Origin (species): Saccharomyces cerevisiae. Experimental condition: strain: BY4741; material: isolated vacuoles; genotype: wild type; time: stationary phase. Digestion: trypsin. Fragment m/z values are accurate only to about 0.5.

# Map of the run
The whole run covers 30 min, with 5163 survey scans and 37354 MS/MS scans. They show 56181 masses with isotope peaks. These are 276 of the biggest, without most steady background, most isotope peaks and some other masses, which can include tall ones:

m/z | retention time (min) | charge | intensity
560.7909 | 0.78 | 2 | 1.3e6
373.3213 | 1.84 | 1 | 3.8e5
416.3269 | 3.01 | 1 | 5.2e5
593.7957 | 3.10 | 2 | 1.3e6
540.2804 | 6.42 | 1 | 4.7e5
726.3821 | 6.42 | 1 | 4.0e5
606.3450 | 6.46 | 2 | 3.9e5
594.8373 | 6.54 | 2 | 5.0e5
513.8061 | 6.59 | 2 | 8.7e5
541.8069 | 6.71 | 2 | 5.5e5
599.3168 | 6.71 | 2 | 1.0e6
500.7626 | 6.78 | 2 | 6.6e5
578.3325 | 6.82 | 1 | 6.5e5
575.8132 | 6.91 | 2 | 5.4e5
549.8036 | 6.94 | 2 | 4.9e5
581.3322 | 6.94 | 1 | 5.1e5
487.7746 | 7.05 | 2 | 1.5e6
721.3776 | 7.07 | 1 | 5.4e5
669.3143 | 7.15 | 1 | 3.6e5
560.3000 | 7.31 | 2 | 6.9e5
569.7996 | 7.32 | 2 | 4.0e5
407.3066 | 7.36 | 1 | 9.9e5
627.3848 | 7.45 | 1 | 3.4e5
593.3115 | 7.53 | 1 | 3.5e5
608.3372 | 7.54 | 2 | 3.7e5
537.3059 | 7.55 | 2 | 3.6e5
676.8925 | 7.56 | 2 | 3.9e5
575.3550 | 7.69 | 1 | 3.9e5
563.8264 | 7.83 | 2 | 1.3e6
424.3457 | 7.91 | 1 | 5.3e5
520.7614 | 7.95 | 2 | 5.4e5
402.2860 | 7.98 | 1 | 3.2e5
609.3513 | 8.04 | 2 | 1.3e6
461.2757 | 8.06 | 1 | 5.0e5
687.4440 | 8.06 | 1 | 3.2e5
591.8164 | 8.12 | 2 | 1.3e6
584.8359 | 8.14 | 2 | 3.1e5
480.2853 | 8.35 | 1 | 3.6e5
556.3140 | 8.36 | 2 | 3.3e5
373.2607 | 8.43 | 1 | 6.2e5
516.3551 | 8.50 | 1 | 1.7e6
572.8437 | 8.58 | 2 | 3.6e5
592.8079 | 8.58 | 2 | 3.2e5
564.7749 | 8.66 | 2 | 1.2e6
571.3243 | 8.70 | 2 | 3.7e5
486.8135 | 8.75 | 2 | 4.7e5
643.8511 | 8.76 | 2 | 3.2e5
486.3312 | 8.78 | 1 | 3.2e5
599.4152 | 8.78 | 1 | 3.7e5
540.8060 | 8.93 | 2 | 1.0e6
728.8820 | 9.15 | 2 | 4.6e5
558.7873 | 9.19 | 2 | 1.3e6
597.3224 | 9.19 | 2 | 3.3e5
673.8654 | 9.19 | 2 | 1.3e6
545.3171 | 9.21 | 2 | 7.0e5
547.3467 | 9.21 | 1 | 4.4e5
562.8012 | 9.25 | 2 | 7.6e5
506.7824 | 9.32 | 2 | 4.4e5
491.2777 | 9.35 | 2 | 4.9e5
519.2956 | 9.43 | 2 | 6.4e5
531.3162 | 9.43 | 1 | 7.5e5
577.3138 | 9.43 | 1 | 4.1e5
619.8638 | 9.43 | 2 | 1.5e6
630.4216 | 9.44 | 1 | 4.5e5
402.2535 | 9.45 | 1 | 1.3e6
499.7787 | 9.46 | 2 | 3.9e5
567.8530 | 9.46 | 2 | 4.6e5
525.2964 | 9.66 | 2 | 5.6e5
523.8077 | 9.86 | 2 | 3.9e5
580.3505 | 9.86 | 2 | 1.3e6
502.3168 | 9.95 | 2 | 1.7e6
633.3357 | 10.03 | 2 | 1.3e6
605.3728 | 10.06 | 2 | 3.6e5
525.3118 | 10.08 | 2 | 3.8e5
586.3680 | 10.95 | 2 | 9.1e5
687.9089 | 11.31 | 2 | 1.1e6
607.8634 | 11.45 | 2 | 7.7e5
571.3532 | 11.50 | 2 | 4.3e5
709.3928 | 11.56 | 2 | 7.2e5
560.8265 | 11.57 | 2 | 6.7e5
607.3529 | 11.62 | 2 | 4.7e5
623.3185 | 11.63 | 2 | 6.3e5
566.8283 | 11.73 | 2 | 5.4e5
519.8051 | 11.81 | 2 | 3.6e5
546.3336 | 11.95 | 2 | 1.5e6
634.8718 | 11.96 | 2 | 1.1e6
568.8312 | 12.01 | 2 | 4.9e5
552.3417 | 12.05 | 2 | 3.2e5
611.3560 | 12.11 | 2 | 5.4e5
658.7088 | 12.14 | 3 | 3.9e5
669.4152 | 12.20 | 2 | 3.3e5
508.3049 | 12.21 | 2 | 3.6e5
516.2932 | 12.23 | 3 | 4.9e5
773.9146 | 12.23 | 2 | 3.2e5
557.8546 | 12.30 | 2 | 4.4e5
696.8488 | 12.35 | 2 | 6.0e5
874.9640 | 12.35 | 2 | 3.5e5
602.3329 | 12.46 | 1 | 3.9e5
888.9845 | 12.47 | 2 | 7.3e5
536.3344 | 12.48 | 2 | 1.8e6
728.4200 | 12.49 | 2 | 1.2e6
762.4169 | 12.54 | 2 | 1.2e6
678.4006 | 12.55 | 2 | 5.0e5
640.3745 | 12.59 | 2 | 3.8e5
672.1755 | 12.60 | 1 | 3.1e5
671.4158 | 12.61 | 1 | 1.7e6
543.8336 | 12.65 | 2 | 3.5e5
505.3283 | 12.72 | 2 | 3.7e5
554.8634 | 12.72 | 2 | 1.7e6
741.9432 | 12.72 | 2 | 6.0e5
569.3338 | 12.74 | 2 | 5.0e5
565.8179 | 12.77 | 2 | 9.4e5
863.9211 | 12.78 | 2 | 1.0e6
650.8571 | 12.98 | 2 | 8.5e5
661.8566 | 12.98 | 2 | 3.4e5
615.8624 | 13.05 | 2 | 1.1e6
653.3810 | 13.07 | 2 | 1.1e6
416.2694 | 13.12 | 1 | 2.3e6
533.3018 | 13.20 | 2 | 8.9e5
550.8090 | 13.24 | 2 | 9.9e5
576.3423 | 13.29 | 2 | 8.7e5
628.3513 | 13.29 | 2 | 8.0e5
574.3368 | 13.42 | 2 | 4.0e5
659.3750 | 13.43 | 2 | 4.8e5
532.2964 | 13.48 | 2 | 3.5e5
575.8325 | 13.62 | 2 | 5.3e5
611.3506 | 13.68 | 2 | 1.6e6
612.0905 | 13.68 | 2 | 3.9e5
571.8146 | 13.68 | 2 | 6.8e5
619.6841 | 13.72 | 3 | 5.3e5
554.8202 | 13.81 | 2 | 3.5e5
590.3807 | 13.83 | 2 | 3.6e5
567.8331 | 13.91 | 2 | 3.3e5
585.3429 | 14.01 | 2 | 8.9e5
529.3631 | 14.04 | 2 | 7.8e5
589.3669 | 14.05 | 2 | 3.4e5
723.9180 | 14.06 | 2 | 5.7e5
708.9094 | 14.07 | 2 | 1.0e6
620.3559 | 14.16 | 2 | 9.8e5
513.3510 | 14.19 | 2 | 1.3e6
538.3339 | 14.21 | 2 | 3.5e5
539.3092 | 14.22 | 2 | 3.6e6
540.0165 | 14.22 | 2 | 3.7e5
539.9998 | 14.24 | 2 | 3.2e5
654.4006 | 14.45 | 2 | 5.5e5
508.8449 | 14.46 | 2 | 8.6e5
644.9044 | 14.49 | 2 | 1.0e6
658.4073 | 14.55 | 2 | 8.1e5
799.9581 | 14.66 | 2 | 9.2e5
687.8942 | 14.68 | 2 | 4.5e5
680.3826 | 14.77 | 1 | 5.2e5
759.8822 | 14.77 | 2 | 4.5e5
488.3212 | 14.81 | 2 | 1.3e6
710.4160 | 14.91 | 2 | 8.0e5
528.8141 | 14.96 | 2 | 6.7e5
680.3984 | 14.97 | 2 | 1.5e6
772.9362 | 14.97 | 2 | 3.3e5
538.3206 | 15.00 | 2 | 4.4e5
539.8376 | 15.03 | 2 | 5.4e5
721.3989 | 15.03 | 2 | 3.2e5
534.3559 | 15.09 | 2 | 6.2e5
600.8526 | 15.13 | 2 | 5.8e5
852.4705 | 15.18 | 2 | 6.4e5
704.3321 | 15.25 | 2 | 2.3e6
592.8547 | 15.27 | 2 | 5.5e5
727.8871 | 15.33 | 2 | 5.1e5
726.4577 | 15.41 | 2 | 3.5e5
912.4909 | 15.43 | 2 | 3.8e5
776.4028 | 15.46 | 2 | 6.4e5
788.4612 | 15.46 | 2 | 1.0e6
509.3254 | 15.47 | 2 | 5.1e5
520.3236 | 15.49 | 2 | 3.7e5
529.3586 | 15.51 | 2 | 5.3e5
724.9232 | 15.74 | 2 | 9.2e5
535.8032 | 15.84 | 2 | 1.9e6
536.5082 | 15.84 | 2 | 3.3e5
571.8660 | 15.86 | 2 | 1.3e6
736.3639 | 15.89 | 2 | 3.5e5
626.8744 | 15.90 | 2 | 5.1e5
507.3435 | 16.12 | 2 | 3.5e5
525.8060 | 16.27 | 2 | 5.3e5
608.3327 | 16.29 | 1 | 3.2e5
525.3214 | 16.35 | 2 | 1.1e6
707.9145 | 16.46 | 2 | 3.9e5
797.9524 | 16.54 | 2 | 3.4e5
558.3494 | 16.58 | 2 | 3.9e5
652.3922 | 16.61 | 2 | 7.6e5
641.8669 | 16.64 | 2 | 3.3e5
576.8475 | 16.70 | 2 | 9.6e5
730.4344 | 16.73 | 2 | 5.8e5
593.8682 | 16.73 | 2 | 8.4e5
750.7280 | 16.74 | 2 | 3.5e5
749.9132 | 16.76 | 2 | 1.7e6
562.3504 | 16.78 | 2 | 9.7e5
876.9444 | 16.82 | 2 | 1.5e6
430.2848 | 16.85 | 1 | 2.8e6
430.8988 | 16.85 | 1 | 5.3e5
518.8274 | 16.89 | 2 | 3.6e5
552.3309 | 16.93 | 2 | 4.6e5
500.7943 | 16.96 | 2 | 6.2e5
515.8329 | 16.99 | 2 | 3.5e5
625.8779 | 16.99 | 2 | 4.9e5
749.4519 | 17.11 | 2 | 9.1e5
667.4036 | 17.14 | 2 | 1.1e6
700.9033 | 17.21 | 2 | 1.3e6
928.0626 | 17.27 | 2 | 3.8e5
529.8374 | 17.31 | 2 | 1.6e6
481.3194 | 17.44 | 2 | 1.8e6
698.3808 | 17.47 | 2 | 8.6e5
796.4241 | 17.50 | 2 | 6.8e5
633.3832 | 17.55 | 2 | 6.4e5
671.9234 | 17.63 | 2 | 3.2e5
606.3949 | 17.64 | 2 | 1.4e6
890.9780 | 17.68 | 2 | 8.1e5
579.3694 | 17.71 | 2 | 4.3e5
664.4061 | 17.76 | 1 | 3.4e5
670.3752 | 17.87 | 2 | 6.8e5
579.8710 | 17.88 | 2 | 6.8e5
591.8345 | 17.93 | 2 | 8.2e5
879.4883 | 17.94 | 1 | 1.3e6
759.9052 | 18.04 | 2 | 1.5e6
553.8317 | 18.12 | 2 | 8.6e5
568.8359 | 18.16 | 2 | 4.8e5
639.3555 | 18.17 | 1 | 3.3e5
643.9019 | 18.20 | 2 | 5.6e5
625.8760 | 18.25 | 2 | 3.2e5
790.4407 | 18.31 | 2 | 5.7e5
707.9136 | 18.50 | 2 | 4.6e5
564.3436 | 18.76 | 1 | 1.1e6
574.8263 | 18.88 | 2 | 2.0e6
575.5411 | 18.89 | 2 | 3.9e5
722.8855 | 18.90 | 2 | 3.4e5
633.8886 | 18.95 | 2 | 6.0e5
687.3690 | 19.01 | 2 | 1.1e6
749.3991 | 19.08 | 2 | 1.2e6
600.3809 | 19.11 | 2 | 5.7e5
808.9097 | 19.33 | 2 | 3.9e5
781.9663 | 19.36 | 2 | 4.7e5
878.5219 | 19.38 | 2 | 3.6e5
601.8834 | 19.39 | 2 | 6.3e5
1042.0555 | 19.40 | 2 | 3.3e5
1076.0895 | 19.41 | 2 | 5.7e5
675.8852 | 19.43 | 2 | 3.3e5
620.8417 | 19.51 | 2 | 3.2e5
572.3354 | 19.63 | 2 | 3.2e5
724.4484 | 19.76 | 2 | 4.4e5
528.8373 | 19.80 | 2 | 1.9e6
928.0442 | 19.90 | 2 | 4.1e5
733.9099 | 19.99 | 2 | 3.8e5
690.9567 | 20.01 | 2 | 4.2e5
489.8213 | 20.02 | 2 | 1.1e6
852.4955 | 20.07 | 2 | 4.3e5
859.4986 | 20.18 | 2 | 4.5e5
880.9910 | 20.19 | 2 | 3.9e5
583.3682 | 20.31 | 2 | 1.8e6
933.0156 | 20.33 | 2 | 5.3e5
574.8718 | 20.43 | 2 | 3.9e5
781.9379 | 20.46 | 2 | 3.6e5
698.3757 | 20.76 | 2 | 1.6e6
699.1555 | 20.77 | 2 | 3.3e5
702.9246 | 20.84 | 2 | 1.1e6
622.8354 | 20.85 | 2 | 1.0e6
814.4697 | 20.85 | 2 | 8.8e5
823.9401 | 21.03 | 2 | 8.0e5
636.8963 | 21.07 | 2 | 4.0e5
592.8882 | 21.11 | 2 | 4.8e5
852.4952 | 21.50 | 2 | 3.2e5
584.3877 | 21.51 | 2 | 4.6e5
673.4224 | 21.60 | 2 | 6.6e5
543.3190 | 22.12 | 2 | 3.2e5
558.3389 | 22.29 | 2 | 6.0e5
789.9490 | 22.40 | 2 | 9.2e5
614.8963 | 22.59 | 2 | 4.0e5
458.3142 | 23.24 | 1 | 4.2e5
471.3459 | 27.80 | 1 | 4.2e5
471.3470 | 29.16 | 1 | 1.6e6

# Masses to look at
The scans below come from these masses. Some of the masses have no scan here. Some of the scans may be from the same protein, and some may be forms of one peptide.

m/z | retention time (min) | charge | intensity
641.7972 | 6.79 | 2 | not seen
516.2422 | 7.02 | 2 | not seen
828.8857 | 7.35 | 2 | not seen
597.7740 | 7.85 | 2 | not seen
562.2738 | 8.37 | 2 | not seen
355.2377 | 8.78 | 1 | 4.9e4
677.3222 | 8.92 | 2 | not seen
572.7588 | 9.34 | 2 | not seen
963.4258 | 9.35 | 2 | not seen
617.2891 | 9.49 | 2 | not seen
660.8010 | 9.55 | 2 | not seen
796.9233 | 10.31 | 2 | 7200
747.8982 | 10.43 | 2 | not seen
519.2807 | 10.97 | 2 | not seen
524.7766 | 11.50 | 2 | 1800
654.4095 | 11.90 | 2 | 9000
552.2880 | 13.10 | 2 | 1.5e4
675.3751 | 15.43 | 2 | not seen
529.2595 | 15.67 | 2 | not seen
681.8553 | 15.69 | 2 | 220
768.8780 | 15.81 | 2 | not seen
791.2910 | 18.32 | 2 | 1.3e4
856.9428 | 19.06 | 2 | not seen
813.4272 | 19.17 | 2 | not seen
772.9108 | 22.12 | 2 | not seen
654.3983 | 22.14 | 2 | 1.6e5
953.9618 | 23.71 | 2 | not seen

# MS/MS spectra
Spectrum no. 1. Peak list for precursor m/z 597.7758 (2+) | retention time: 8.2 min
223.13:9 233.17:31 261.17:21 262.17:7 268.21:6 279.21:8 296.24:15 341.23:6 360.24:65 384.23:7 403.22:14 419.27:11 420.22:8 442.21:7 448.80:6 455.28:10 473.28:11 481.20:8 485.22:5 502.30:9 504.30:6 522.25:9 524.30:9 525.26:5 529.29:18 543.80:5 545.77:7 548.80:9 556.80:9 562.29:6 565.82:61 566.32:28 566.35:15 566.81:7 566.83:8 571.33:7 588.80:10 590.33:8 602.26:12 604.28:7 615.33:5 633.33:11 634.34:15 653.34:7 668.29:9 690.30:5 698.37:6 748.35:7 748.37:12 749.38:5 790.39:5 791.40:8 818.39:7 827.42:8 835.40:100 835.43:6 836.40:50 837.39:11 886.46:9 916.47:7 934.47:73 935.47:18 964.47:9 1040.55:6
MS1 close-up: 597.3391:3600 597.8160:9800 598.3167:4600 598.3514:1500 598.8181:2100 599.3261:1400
Fragment assignments:
a2: 233.17
b2: 261.17
y3: 341.23
b3: 360.24
a4: 419.27
y4: 504.30
y9^2+: 524.30
b5: 562.29
parent-18^2+: 588.80
y5-18: 615.33
y5: 633.33
y6: 748.37
y6 isotope: 749.38
y7-17: 818.39
y7: 835.40
y8-18: 916.47
y8: 934.47
y8 isotope: 935.47
Best match: M(ox)LVSDEYHGK (99%)
Protein: Ergosterol biosynthesis protein 29 (ERG29, P40207)

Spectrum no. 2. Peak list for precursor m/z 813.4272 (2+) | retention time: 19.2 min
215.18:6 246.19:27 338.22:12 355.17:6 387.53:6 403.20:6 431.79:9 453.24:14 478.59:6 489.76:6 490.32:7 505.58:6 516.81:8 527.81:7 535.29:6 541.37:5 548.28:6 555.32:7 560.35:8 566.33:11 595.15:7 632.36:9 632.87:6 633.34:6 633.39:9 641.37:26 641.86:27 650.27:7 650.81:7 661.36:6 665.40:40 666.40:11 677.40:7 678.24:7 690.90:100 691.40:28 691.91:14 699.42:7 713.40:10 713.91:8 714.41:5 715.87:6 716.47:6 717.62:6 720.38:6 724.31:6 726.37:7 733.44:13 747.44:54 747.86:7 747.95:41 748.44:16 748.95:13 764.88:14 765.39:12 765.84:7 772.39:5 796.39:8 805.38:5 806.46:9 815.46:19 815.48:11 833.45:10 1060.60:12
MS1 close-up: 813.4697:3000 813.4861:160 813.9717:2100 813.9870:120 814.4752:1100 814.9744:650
Fragment assignments:
y2: 246.19
b3: 338.22
b4: 453.24
b5-18: 548.28
b5: 566.33
b11^2+: 641.37
b6: 665.40
b6 isotope: 666.40
b12^2+: 690.90
y12^2+: 713.40
b13^2+: 747.44
y7-18: 815.46
y7: 833.45
y9: 1060.60
Best match: SLHDIVKPEDFVLN (99%)
Protein: V-type proton ATPase subunit C (VMA5, P31412)

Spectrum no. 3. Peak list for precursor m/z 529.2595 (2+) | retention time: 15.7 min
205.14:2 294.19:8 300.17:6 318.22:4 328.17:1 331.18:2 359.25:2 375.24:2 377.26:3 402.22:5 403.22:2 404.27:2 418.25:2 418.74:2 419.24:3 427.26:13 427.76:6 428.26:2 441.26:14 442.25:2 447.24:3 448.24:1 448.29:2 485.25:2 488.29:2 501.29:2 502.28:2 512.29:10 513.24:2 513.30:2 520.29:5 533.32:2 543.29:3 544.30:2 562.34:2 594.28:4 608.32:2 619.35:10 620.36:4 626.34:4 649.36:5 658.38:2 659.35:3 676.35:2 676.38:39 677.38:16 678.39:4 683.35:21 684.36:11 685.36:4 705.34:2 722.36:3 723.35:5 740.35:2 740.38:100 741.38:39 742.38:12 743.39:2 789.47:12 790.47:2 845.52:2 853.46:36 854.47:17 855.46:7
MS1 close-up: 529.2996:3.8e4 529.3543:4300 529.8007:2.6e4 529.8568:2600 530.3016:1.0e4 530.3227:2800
Fragment assignments:
y2: 294.19
b3-18: 300.17
b3: 318.22
b4: 375.24
a5: 404.27
y8^2+: 427.26
y3: 441.26
y3 isotope: 442.25
y4: 512.29
y4 isotope: 513.24
parent-18^2+: 520.29
y5-18: 608.32
y5: 626.34
y6: 683.35
y6 isotope: 684.36
y7-18: 722.36
y7-17: 723.35
y7: 740.38
y7 isotope: 741.38
y8: 853.46
y8 isotope: 854.47
Best match: GFLGGNAFM(ox)K (99%)
Protein: V-type proton ATPase subunit C (VMA5, P31412)

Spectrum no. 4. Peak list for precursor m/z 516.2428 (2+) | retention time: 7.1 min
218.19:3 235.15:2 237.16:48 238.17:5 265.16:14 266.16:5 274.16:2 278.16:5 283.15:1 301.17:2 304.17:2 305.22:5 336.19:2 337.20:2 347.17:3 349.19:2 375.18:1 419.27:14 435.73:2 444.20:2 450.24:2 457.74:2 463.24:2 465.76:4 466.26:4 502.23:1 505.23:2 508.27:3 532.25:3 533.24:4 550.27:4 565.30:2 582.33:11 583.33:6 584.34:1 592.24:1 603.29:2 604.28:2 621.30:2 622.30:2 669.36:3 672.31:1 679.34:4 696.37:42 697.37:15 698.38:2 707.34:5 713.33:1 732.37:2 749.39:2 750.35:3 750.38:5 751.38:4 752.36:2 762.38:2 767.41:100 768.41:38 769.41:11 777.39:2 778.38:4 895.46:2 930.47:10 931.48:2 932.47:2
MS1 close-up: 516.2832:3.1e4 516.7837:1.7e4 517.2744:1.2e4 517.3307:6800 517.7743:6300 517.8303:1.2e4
Fragment assignments:
y2: 218.19
a2: 237.16
b2: 265.16
y3: 305.22
y4: 419.27
y8^2+: 465.76
y5-17: 565.30
y5: 582.33
y6-17: 679.34
y6: 696.37
y6 isotope: 697.37
y7-18: 749.39
y7-17: 750.38
y7: 767.41
y7 isotope: 768.41
y8: 930.47
y8 isotope: 931.48
Best match: TYANYNSAK (99%)
Protein: V-type proton ATPase subunit C (VMA5, P31412)

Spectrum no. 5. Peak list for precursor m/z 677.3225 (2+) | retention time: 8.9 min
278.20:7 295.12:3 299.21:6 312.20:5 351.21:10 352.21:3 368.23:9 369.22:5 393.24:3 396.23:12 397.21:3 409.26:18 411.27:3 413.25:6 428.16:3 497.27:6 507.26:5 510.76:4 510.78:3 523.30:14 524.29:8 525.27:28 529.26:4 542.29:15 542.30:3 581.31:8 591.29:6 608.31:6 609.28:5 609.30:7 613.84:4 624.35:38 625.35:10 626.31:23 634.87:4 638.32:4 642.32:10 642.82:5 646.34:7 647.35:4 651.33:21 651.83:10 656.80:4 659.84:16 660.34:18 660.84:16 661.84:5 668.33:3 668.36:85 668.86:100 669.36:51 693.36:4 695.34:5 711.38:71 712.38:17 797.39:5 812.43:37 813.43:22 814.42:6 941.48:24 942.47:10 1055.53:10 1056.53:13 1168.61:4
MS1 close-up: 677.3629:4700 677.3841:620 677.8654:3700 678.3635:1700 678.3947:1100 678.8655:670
Fragment assignments:
b3: 299.21
b4-17: 396.23
b4-17 isotope: 397.21
y3: 409.26
b4: 413.25
y4: 523.30
b5-17: 525.27
b5: 542.29
y5: 624.35
b6-17: 626.31
parent-18^2+: 668.36
y6-18: 693.36
y6: 711.38
y7: 812.43
y8: 941.48
y8 isotope: 942.47
y9: 1055.53
y10: 1168.61
Best match: QGLNETSTNAYR (99%)
Protein: V-type proton ATPase subunit C (VMA5, P31412)

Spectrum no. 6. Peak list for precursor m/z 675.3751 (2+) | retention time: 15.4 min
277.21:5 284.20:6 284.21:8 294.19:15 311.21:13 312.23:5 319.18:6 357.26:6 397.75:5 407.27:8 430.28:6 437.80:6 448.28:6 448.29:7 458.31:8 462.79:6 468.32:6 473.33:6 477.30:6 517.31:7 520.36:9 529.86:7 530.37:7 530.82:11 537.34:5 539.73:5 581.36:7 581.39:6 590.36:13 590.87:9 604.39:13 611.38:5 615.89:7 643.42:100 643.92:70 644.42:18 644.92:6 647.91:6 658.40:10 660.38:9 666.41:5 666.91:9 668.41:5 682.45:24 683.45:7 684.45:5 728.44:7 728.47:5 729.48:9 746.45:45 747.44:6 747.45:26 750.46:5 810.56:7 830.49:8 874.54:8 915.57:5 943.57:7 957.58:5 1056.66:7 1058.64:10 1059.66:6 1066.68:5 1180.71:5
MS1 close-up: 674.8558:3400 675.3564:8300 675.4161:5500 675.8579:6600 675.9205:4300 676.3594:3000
Fragment assignments:
y2-17: 277.21
y2: 294.19
b4-18: 311.21
y3: 407.27
y7^2+: 437.80
a5: 448.29
b5-18: 458.31
y4: 520.36
y10^2+: 590.36
b6: 604.39
parent-18^2+: 666.41
y6-18: 728.44
y6-17: 729.48
y6: 746.45
y6 isotope: 747.44
b8: 830.49
y7: 874.54
a9: 915.57
b9: 943.57
b10: 1056.66
Best match: GIGTFKPELIM(ox)K (99%)
Protein: V-type proton ATPase subunit c' (VMA11, P32842)

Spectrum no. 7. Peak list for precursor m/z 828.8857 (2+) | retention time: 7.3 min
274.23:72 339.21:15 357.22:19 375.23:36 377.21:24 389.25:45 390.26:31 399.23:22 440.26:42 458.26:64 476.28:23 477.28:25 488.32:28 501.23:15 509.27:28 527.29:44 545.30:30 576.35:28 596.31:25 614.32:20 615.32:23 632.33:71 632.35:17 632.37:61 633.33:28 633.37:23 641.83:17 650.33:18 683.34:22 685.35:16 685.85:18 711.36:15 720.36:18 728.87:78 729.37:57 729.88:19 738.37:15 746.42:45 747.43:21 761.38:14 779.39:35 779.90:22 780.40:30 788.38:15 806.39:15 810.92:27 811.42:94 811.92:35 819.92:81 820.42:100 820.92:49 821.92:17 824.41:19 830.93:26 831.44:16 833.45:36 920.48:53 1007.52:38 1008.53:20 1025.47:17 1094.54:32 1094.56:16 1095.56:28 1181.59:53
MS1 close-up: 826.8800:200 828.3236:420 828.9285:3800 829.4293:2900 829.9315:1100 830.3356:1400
Fragment assignments:
y2: 274.23
b4-18: 357.22
b4: 375.23
y3: 389.25
b5-18: 458.26
b5: 476.28
y4: 488.32
b6-18: 545.30
y6-18: 614.32
y6-17: 615.32
y6: 632.33
y13^2+: 641.83
b7: 650.33
y14^2+: 685.35
y15^2+: 728.87
y7: 746.42
y7 isotope: 747.43
y16^2+: 779.39
b9-18: 806.39
parent-18^2+: 819.92
b9: 824.41
y8: 833.45
y9: 920.48
y10: 1007.52
y10 isotope: 1008.53
b11: 1025.47
y11: 1094.54
y12: 1181.59
Best match: VTSSTSSSSSNGSVDVR (99%)
Protein: Carboxypeptidase Y-deficient protein 8 (PEP8, P40335)

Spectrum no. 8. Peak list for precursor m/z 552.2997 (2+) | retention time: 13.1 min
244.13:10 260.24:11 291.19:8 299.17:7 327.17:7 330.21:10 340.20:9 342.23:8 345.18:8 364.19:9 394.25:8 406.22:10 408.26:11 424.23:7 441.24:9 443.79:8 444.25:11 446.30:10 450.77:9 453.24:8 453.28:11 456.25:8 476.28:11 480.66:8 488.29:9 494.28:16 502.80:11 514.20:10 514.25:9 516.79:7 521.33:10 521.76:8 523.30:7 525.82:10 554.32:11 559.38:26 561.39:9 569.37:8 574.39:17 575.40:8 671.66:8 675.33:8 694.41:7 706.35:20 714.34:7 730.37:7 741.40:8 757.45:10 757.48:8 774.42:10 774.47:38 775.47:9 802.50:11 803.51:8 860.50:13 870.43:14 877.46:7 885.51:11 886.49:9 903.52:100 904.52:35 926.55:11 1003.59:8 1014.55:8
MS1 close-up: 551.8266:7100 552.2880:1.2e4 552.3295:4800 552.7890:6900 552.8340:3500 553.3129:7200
Fragment assignments:
y3-18: 299.17
b3: 330.21
b4: 444.25
y4: 446.30
y5: 559.38
y7-17: 757.45
y7: 774.47
y7 isotope: 775.47
y8-18: 885.51
y8: 903.52
y8 isotope: 904.52
Best match: SLENTIEVAK (99%)
Protein: Cell morphogenesis protein PAG1 (TAO3, P40468)

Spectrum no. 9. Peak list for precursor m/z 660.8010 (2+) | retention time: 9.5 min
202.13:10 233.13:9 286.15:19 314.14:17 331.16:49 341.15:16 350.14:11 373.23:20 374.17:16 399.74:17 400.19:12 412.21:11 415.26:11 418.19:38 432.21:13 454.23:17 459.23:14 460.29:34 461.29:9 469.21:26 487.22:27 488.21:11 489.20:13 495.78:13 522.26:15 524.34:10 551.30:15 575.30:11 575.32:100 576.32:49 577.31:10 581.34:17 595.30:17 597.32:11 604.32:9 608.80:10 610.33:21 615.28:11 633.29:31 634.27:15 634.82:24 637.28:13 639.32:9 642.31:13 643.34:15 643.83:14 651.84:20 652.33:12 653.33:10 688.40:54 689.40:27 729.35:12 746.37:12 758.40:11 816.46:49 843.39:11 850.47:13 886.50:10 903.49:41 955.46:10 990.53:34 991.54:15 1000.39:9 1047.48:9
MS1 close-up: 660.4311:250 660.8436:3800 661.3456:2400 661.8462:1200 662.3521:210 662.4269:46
Fragment assignments:
b2: 202.13
b3-17: 314.14
b3: 331.16
b4-18: 400.19
b4: 418.19
y4: 460.29
y4 isotope: 461.29
b5-18: 487.22
y9^2+: 495.78
y5: 575.32
y5 isotope: 576.32
b6-18: 615.28
b6: 633.29
b6 isotope: 634.27
parent-18^2+: 651.84
y6: 688.40
y6 isotope: 689.40
b7-17: 729.35
b7: 746.37
y7: 816.46
b8-18: 843.39
y8-17: 886.50
y8: 903.49
y9: 990.53
y9 isotope: 991.54
b10: 1047.48
Best match: SNESSQLDADVR (99%)
Protein: V-type proton ATPase subunit C (VMA5, P31412)

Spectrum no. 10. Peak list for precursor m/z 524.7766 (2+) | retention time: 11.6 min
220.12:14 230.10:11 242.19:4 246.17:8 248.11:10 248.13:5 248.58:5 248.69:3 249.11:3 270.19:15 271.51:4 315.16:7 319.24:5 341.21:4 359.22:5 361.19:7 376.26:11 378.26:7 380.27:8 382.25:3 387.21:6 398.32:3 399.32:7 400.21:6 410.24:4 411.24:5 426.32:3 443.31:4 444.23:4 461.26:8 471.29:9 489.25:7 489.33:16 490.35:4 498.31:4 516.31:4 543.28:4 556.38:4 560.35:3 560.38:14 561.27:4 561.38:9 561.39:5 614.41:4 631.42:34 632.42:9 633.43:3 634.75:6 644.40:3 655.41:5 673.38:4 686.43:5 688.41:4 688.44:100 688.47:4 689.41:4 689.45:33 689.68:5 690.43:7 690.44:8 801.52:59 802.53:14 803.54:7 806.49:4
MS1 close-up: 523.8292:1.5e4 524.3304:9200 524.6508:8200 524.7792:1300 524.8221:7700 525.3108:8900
Fragment assignments:
a2: 220.12
b2-18: 230.10
b2: 248.11
y3: 319.24
y4-17: 359.22
b3: 361.19
y4: 376.26
y5-18 or b5-18: 471.29
y5: 489.33
y5 isotope: 490.35
y6: 560.38
y6 isotope: 561.27
y7-17: 614.41
y7: 631.42
y7 isotope: 632.42
b7-18: 655.41
b7: 673.38
y8: 688.44
y9: 801.52
y9 isotope: 802.53
Best match: SC(cam)LGAAIGTAK (99%)
Protein: V-type proton ATPase subunit c' (VMA11, P32842)

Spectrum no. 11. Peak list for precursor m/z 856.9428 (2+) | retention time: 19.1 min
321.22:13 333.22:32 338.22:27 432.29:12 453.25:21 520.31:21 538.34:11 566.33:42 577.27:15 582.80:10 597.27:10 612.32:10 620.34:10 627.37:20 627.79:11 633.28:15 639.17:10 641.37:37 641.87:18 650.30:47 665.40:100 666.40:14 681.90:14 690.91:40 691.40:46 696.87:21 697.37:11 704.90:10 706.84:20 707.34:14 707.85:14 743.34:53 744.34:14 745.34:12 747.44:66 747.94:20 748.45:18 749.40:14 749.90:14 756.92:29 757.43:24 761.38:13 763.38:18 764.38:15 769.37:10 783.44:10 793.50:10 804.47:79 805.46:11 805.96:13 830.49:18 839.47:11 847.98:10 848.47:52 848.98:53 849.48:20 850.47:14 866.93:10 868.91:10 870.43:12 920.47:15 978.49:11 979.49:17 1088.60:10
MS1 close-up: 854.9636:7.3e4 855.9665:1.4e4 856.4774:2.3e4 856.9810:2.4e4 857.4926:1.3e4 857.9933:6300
Against scan 2, this peptide measures about 87.03 Da heavier. The peaks in common include scan 2's b3, b4, b5, b6, b11^2+, b12^2+ and b13^2+. Shifted by that mass, divided by the ion's charge: scan 2's y2 to 333.22 (y3 here), y7 to 920.47 (y8 here), y12^2+ to 756.92 (y13^2+ here).
Fragment assignments:
y3: 333.22
b3: 338.22
y4: 432.29
b4: 453.25
a5: 538.34
b5: 566.33
b11^2+: 641.37
b6: 665.40
b6 isotope: 666.40
b12^2+: 690.91
b13^2+: 747.44
y13^2+: 756.92
b7: 793.50
b14^2+ or y14-18^2+: 804.47
parent-18^2+: 847.98
y8: 920.47
Best match: SLHDIVKPEDFVLNS (99%)
Protein: V-type proton ATPase subunit C (VMA5, P31412)

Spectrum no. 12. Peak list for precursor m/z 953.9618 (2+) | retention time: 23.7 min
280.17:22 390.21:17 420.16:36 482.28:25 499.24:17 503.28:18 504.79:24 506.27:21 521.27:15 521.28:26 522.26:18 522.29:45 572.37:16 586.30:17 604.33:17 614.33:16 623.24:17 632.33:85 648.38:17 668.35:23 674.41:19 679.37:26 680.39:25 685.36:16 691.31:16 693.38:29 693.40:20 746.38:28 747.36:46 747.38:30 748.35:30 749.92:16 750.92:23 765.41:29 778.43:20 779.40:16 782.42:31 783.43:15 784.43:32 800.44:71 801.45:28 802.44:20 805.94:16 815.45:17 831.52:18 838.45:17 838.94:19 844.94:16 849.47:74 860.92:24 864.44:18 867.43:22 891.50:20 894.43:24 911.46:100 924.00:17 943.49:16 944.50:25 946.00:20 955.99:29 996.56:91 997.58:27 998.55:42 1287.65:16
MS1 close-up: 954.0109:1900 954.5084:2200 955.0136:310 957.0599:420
Fragment assignments:
y2: 280.17
b5-18: 521.28
y4: 522.29
y5-17: 668.35
y5: 685.36
b7-18: 782.42
b7: 800.44
b7 isotope: 801.45
y7-17: 894.43
y7: 911.46
b9: 996.56
b9 isotope: 997.58
Best match: TLPINNM(ox)PVPEYLENF (70%); something else (30%)
Protein: V-type proton ATPase subunit C (VMA5, P31412), if the peptide is right

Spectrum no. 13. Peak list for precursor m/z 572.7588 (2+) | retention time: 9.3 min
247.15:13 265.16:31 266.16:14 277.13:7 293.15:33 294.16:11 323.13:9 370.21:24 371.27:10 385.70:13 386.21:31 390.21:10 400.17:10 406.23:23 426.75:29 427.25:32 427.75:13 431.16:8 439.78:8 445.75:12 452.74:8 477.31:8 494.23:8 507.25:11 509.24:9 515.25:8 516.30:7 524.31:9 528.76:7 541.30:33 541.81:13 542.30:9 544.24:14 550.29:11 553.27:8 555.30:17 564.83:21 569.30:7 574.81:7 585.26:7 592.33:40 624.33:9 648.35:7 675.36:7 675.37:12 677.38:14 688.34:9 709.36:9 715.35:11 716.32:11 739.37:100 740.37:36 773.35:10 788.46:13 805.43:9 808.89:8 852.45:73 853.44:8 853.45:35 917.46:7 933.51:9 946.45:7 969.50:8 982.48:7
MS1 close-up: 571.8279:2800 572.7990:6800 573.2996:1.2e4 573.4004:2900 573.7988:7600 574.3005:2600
Fragment assignments:
a2: 265.16
b2: 293.15
y7^2+: 370.21
b3: 406.23
y8^2+: 426.75
y5: 477.31
b4: 553.27
y6: 592.33
y7: 739.37
y7 isotope: 740.37
y8: 852.45
y8 isotope: 853.44
Best match: YEIM(ox)DGSSVK (90%)
Protein: Carboxypeptidase Y-deficient protein 8 (PEP8, P40335)

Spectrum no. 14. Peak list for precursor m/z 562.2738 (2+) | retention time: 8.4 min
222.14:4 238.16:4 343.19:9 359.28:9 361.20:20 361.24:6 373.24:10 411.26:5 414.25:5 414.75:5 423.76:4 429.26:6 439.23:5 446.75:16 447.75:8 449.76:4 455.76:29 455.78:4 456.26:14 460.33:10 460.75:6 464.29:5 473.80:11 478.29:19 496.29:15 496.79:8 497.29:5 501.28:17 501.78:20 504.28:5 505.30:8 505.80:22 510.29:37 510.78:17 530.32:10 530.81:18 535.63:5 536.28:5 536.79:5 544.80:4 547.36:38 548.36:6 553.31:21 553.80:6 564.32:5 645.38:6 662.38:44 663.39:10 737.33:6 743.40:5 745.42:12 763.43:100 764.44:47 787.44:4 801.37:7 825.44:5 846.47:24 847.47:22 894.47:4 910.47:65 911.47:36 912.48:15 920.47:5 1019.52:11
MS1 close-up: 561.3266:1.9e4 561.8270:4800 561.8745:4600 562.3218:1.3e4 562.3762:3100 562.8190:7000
Fragment assignments:
b3-18: 343.19
y3: 359.28
b3: 361.20
y7-18^2+: 373.24
y8-18^2+: 446.75
y8^2+: 455.76
y4: 460.33
y9-18^2+: 496.29
y9^2+: 505.30
y5-17: 530.32
y5: 547.36
y5 isotope: 548.36
parent-18^2+: 553.31
y6-17: 645.38
y6: 662.38
y6 isotope: 663.39
a7: 737.33
y7-18: 745.42
y7: 763.43
y7 isotope: 764.44
y8: 910.47
y8 isotope: 911.47
Best match: NVM(ox)TDSTAIR (99%)
Protein: Carboxypeptidase Y-deficient protein 8 (PEP8, P40335)

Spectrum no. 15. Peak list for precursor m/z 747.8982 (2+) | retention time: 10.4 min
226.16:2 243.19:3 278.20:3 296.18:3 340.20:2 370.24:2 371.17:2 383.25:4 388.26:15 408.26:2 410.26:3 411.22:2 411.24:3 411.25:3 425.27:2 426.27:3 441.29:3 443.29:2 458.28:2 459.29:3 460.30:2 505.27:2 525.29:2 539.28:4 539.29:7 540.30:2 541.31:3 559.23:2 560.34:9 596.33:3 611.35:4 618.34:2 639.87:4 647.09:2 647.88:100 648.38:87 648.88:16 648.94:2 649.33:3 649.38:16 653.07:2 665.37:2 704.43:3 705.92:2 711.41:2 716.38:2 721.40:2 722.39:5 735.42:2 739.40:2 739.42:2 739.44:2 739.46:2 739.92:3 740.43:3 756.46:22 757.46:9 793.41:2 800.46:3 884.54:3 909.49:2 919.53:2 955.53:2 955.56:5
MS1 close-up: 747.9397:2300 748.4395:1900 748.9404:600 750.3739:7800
Fragment assignments:
y4: 388.26
b4: 426.27
y5-18: 441.29
y5: 459.29
b5: 540.30
y6: 560.34
b6: 611.35
y13^2+: 647.88
y14^2+: 704.43
b7-17: 722.39
y8: 756.46
y8 isotope: 757.46
y9: 884.54
y10: 955.56
Best match: SLPQNAQPVTAPGSK (99%)
Protein: V-type proton ATPase subunit C (VMA5, P31412)

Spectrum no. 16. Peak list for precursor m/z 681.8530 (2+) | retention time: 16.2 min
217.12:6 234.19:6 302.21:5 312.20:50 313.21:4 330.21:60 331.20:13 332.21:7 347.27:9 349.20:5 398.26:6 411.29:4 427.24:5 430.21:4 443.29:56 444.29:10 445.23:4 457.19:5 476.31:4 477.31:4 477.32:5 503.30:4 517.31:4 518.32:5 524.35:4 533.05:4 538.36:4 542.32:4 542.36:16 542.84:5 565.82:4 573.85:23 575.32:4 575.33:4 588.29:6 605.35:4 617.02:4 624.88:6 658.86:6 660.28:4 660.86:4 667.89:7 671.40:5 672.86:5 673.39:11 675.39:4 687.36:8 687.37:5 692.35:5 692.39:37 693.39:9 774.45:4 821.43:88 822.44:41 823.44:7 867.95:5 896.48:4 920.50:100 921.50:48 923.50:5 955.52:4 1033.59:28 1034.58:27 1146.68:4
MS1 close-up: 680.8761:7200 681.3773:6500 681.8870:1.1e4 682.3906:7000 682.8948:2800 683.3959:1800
Fragment assignments:
y2: 234.19
a3: 302.21
b3-18: 312.20
b3: 330.21
y3: 347.27
y7^2+: 411.29
b4: 443.29
b4 isotope: 444.29
y4: 476.31
y9^2+: 517.31
b5-18: 524.35
b5: 542.36
y10^2+: 573.85
y5-17: 588.29
y5: 605.35
b6: 671.40
parent-18^2+: 672.86
y6-17: 675.39
y6: 692.39
y6 isotope: 693.39
y7: 821.43
y7 isotope: 822.44
y8: 920.50
y8 isotope: 921.50
y9: 1033.59
y10: 1146.68
Best match: DTLIVESEELSK (99%)
Protein: V-type proton ATPase subunit C (VMA5, P31412)

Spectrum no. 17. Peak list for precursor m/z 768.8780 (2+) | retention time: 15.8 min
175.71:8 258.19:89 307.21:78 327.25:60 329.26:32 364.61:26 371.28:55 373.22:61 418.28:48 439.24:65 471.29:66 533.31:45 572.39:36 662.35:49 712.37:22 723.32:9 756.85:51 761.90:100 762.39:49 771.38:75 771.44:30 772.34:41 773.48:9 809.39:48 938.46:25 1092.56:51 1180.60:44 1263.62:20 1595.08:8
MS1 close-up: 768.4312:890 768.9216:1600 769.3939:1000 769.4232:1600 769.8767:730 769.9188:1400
Fragment assignments:
b3: 258.19
a4: 329.26
y3: 418.28
y4: 533.31
y5: 662.35
y6: 809.39
y7: 938.46
y9: 1180.60
Best match: SGIVIEEFEDRDK (99%)
Protein: Ergosterol biosynthesis protein 29 (ERG29, P40207)

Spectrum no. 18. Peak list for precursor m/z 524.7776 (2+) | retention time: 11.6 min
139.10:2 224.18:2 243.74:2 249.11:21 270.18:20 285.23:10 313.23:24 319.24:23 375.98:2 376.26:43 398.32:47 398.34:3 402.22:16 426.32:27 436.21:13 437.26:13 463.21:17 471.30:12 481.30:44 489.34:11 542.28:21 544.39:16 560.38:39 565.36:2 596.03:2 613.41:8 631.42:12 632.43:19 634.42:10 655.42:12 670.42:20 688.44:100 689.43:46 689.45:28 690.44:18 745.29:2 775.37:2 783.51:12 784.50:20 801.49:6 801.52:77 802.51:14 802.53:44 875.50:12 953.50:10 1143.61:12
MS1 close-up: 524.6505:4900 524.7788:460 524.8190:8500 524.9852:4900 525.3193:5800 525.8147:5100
The same precursor as scan 10 and at about the same time. Shared peaks include that scan's y3, y4, y5, y6, y7, y8 and y9.
Fragment assignments:
y3: 319.24
y4: 376.26
y5-18 or b5-18: 471.30
y10^2+: 481.30
y5: 489.34
b6-18: 542.28
y6: 560.38
y7-18: 613.41
y7: 631.42
b7-18: 655.42
y8-18: 670.42
y8: 688.44
y8 isotope: 689.43
y9-18: 783.51
y9-17: 784.50
y9: 801.52
y9 isotope: 802.51
Best match: SC(cam)LGAAIGTAK (99%)
Protein: V-type proton ATPase subunit c' (VMA11, P32842)

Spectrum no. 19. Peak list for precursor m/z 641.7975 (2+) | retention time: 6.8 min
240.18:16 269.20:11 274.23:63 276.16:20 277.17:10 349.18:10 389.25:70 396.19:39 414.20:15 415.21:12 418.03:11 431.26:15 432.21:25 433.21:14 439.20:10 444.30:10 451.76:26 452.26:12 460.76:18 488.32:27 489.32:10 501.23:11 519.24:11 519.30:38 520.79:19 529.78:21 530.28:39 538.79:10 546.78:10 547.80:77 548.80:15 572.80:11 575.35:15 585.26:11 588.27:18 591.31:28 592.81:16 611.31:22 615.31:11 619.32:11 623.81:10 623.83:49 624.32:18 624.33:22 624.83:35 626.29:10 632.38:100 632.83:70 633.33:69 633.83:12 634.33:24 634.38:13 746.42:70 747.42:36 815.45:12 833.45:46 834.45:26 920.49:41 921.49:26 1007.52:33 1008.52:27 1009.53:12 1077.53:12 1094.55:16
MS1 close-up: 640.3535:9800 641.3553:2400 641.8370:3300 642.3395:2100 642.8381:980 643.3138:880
Against scan 7, this peptide measures about 374.18 Da lighter. Shared peaks include that scan's y3, y4, y6, y7, y8, y9, y10 and y11. Shifted by that mass: that scan's b7 to 276.16 (b3 here).
Fragment assignments:
y2: 274.23
b3: 276.16
y3: 389.25
b5-18: 432.21
y9^2+: 460.76
y4: 488.32
y4 isotope: 489.32
b6-18: 519.24
y11^2+: 547.80
y5: 575.35
y12^2+: 591.31
y6-17: 615.31
y6: 632.38
parent-18^2+: 632.83
y7: 746.42
y7 isotope: 747.42
y8-18: 815.45
y8: 833.45
y8 isotope: 834.45
y9: 920.49
y9 isotope: 921.49
y10: 1007.52
y10 isotope: 1008.52
y11-17: 1077.53
y11: 1094.55
Best match: TSSSSSNGSVDVR (99%)
Protein: Carboxypeptidase Y-deficient protein 8 (PEP8, P40335)

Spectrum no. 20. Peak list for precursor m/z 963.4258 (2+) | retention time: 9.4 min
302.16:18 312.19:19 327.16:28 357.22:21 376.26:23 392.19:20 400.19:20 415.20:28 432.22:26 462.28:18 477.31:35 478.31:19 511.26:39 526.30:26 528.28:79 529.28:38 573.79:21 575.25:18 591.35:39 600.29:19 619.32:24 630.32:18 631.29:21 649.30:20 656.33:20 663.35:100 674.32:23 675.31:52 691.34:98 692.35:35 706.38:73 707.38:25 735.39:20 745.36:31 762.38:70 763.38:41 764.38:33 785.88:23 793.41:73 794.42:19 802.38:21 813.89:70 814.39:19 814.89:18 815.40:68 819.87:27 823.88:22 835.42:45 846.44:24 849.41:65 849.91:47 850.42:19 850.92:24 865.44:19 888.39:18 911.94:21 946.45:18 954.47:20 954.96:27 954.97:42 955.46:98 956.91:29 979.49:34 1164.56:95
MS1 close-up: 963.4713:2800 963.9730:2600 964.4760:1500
Fragment assignments:
b4: 357.22
y3: 376.26
y4: 477.31
b6-17: 511.26
b6: 528.28
b6 isotope: 529.28
y5: 591.35
a7: 663.35
b7-17: 674.32
b7: 691.34
b7 isotope: 692.35
y6: 706.38
y6 isotope: 707.38
b8-17: 745.36
b8: 762.38
b8 isotope: 763.38
y7: 793.41
y7 isotope: 794.42
y16^2+: 813.89
b9-18: 815.40
y8-18: 846.44
y17^2+: 849.41
parent-18^2+: 954.47
y11: 1164.56
Best match: DIAGGNYAADNASDNTQTK (99%)
Protein: Carboxypeptidase Y-deficient protein 8 (PEP8, P40335)

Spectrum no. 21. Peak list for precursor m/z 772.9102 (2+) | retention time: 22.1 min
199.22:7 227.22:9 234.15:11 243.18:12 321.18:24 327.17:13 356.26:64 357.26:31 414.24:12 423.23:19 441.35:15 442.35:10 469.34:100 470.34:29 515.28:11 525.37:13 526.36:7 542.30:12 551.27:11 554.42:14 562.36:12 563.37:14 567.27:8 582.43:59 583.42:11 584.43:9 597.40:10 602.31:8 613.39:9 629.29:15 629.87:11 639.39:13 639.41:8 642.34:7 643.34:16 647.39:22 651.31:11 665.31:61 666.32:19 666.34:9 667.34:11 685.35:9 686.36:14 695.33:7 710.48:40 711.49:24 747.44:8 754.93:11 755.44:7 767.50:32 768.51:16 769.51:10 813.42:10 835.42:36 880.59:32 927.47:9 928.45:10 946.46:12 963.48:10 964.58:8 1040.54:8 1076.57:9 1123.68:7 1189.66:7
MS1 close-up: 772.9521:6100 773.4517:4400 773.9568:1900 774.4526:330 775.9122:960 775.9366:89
Fragment assignments:
a2: 199.22
b2: 227.22
y2: 234.15
y3: 321.18
b3: 356.26
a4: 441.35
b4: 469.34
b4 isotope: 470.34
y5: 551.27
a5: 554.42
b5: 582.43
b5 isotope: 583.42
y6: 665.31
y6 isotope: 666.32
b6: 710.48
b6 isotope: 711.49
b7: 767.50
b7 isotope: 768.51
y8: 835.42
b8: 880.59
y9-17: 946.46
y9: 963.48
y10: 1076.57
b10: 1123.68
y11: 1189.66
Best match: IIEILQGLNETSTN (99%)
Protein: V-type proton ATPase subunit C (VMA5, P31412)

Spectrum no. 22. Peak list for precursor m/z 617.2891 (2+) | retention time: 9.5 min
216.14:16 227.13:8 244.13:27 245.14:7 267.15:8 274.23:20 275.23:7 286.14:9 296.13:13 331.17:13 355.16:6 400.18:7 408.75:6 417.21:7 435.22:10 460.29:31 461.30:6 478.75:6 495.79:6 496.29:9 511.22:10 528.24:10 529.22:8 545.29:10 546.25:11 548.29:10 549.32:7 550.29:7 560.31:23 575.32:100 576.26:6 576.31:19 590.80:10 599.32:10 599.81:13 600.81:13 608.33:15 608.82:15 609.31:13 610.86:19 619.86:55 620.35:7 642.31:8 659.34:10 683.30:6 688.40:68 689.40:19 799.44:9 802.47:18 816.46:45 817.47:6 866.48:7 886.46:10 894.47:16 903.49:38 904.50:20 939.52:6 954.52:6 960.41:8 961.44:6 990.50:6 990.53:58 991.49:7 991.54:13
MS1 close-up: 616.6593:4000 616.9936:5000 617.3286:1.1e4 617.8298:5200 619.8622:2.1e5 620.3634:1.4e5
Relative to scan 9, this peptide measures about 87.02 Da lighter. Shared peaks include that scan's y4, y5, y6, y7, y8, y9 and y9^2+. Moved by the same mass: that scan's b3 to 244.13 (b2 here), b4 to 331.17 (b3 here), b6 to 546.25 (b5 here), b7 to 659.34 (b6 here), b10 to 960.41 (b9 here).
Fragment assignments:
a2: 216.14
b2-17: 227.13
b2: 244.13
y2: 274.23
b3: 331.17
b4-18: 400.18
y7^2+: 408.75
y4: 460.29
y4 isotope: 461.30
y9^2+: 495.79
b5-18: 528.24
b5: 546.25
y10^2+: 560.31
y5: 575.32
y5 isotope: 576.26
parent-18^2+: 608.33
b6-17: 642.31
b6: 659.34
y6: 688.40
y6 isotope: 689.40
y7-17: 799.44
y7: 816.46
y8-17: 886.46
y8: 903.49
y8 isotope: 904.50
b9: 960.41
b9 isotope: 961.44
y9: 990.53
y9 isotope: 991.49
Best match: NESSQLDADVR (99%)
Protein: V-type proton ATPase subunit C (VMA5, P31412)

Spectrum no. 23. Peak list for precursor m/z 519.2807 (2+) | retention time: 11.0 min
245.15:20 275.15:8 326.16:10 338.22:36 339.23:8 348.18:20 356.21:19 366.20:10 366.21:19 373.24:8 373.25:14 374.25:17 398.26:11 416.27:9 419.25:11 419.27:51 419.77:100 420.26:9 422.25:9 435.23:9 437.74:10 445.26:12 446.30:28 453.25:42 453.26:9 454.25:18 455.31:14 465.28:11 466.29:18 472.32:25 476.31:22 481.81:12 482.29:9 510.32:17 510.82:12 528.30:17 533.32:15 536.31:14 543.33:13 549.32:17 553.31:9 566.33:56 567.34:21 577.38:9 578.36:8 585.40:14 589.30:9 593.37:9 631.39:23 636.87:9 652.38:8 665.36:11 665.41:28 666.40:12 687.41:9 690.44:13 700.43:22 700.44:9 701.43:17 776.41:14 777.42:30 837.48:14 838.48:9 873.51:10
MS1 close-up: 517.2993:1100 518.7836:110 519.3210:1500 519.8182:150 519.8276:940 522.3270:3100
Against scan 2, the neutral mass is about 588.29 Da lighter. Recurring here: that scan's b3, b4, b5 and b6. Moved by the same mass, divided by the ion's charge: scan 2's y7 to 245.15 (y2 here), y9 to 472.32 (y4 here), y12^2+ to 419.27 (y7^2+ here).
Fragment assignments:
y2: 245.15
b3: 338.22
y3-17: 356.21
y3: 373.25
y7^2+: 419.27
b4-18: 435.23
b4: 453.25
y4: 472.32
parent-18^2+: 510.32
b5: 566.33
y5: 585.40
b6: 665.41
b6 isotope: 666.40
y6: 700.43
y7: 837.48
y7 isotope: 838.48
b8-17: 873.51
Best match: SLHDIVKPE (90%)
Protein: V-type proton ATPase subunit C (VMA5, P31412)

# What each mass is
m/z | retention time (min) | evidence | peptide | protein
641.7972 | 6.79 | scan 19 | TSSSSSNGSVDVR | PEP8
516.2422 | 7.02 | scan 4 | TYANYNSAK | VMA5
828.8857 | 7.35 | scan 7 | VTSSTSSSSSNGSVDVR | PEP8
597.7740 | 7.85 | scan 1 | M(ox)LVSDEYHGK | ERG29
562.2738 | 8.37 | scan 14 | NVM(ox)TDSTAIR | PEP8
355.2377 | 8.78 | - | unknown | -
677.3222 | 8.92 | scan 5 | QGLNETSTNAYR | VMA5
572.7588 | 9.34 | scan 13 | YEIM(ox)DGSSVK | PEP8
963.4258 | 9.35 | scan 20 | DIAGGNYAADNASDNTQTK | PEP8
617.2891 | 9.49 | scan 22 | NESSQLDADVR | VMA5
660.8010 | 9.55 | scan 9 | SNESSQLDADVR | VMA5
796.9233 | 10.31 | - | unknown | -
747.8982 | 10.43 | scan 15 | SLPQNAQPVTAPGSK | VMA5
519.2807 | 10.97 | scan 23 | SLHDIVKPE | VMA5
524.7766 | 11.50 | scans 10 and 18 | SC(cam)LGAAIGTAK | VMA11
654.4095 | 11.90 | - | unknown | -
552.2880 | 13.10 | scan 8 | SLENTIEVAK | TAO3
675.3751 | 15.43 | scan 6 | GIGTFKPELIM(ox)K | VMA11
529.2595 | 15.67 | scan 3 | GFLGGNAFM(ox)K | VMA5
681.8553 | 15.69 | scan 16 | DTLIVESEELSK | VMA5
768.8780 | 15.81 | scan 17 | SGIVIEEFEDRDK | ERG29
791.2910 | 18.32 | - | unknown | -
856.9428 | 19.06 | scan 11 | SLHDIVKPEDFVLNS | VMA5
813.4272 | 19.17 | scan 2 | SLHDIVKPEDFVLN | VMA5
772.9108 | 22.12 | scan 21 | IIEILQGLNETSTN | VMA5
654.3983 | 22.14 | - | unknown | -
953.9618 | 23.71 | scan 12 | TLPINNM(ox)PVPEYLENF (uncertain) | VMA5, if the peptide is right

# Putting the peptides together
- Scans 1 and 17: 2 peptides of Ergosterol biosynthesis protein 29 (ERG29, P40207). These scans cover residues 83-92 and 99-111 of its 237 residues.
- Scans 2, 3, 4, 5, 9, 11, 15, 16, 21, 22 and 23: 11 peptides of V-type proton ATPase subunit C (VMA5, P31412). These scans cover residues 15-29, 59-70, 82-98, 135-146, 148-156, 174-188 and 349-358 of its 392 residues. Scan 12 may belong here too.
- Scans 6, 10 and 18: 2 peptides of V-type proton ATPase subunit c' (VMA11, P32842). These scans cover residues 30-40 and 47-58 of its 164 residues.
- Scans 7, 13, 14, 19 and 20: 5 peptides of Carboxypeptidase Y-deficient protein 8 (PEP8, P40335). These scans cover residues 94-110, 204-222 and 306-325 of its 379 residues.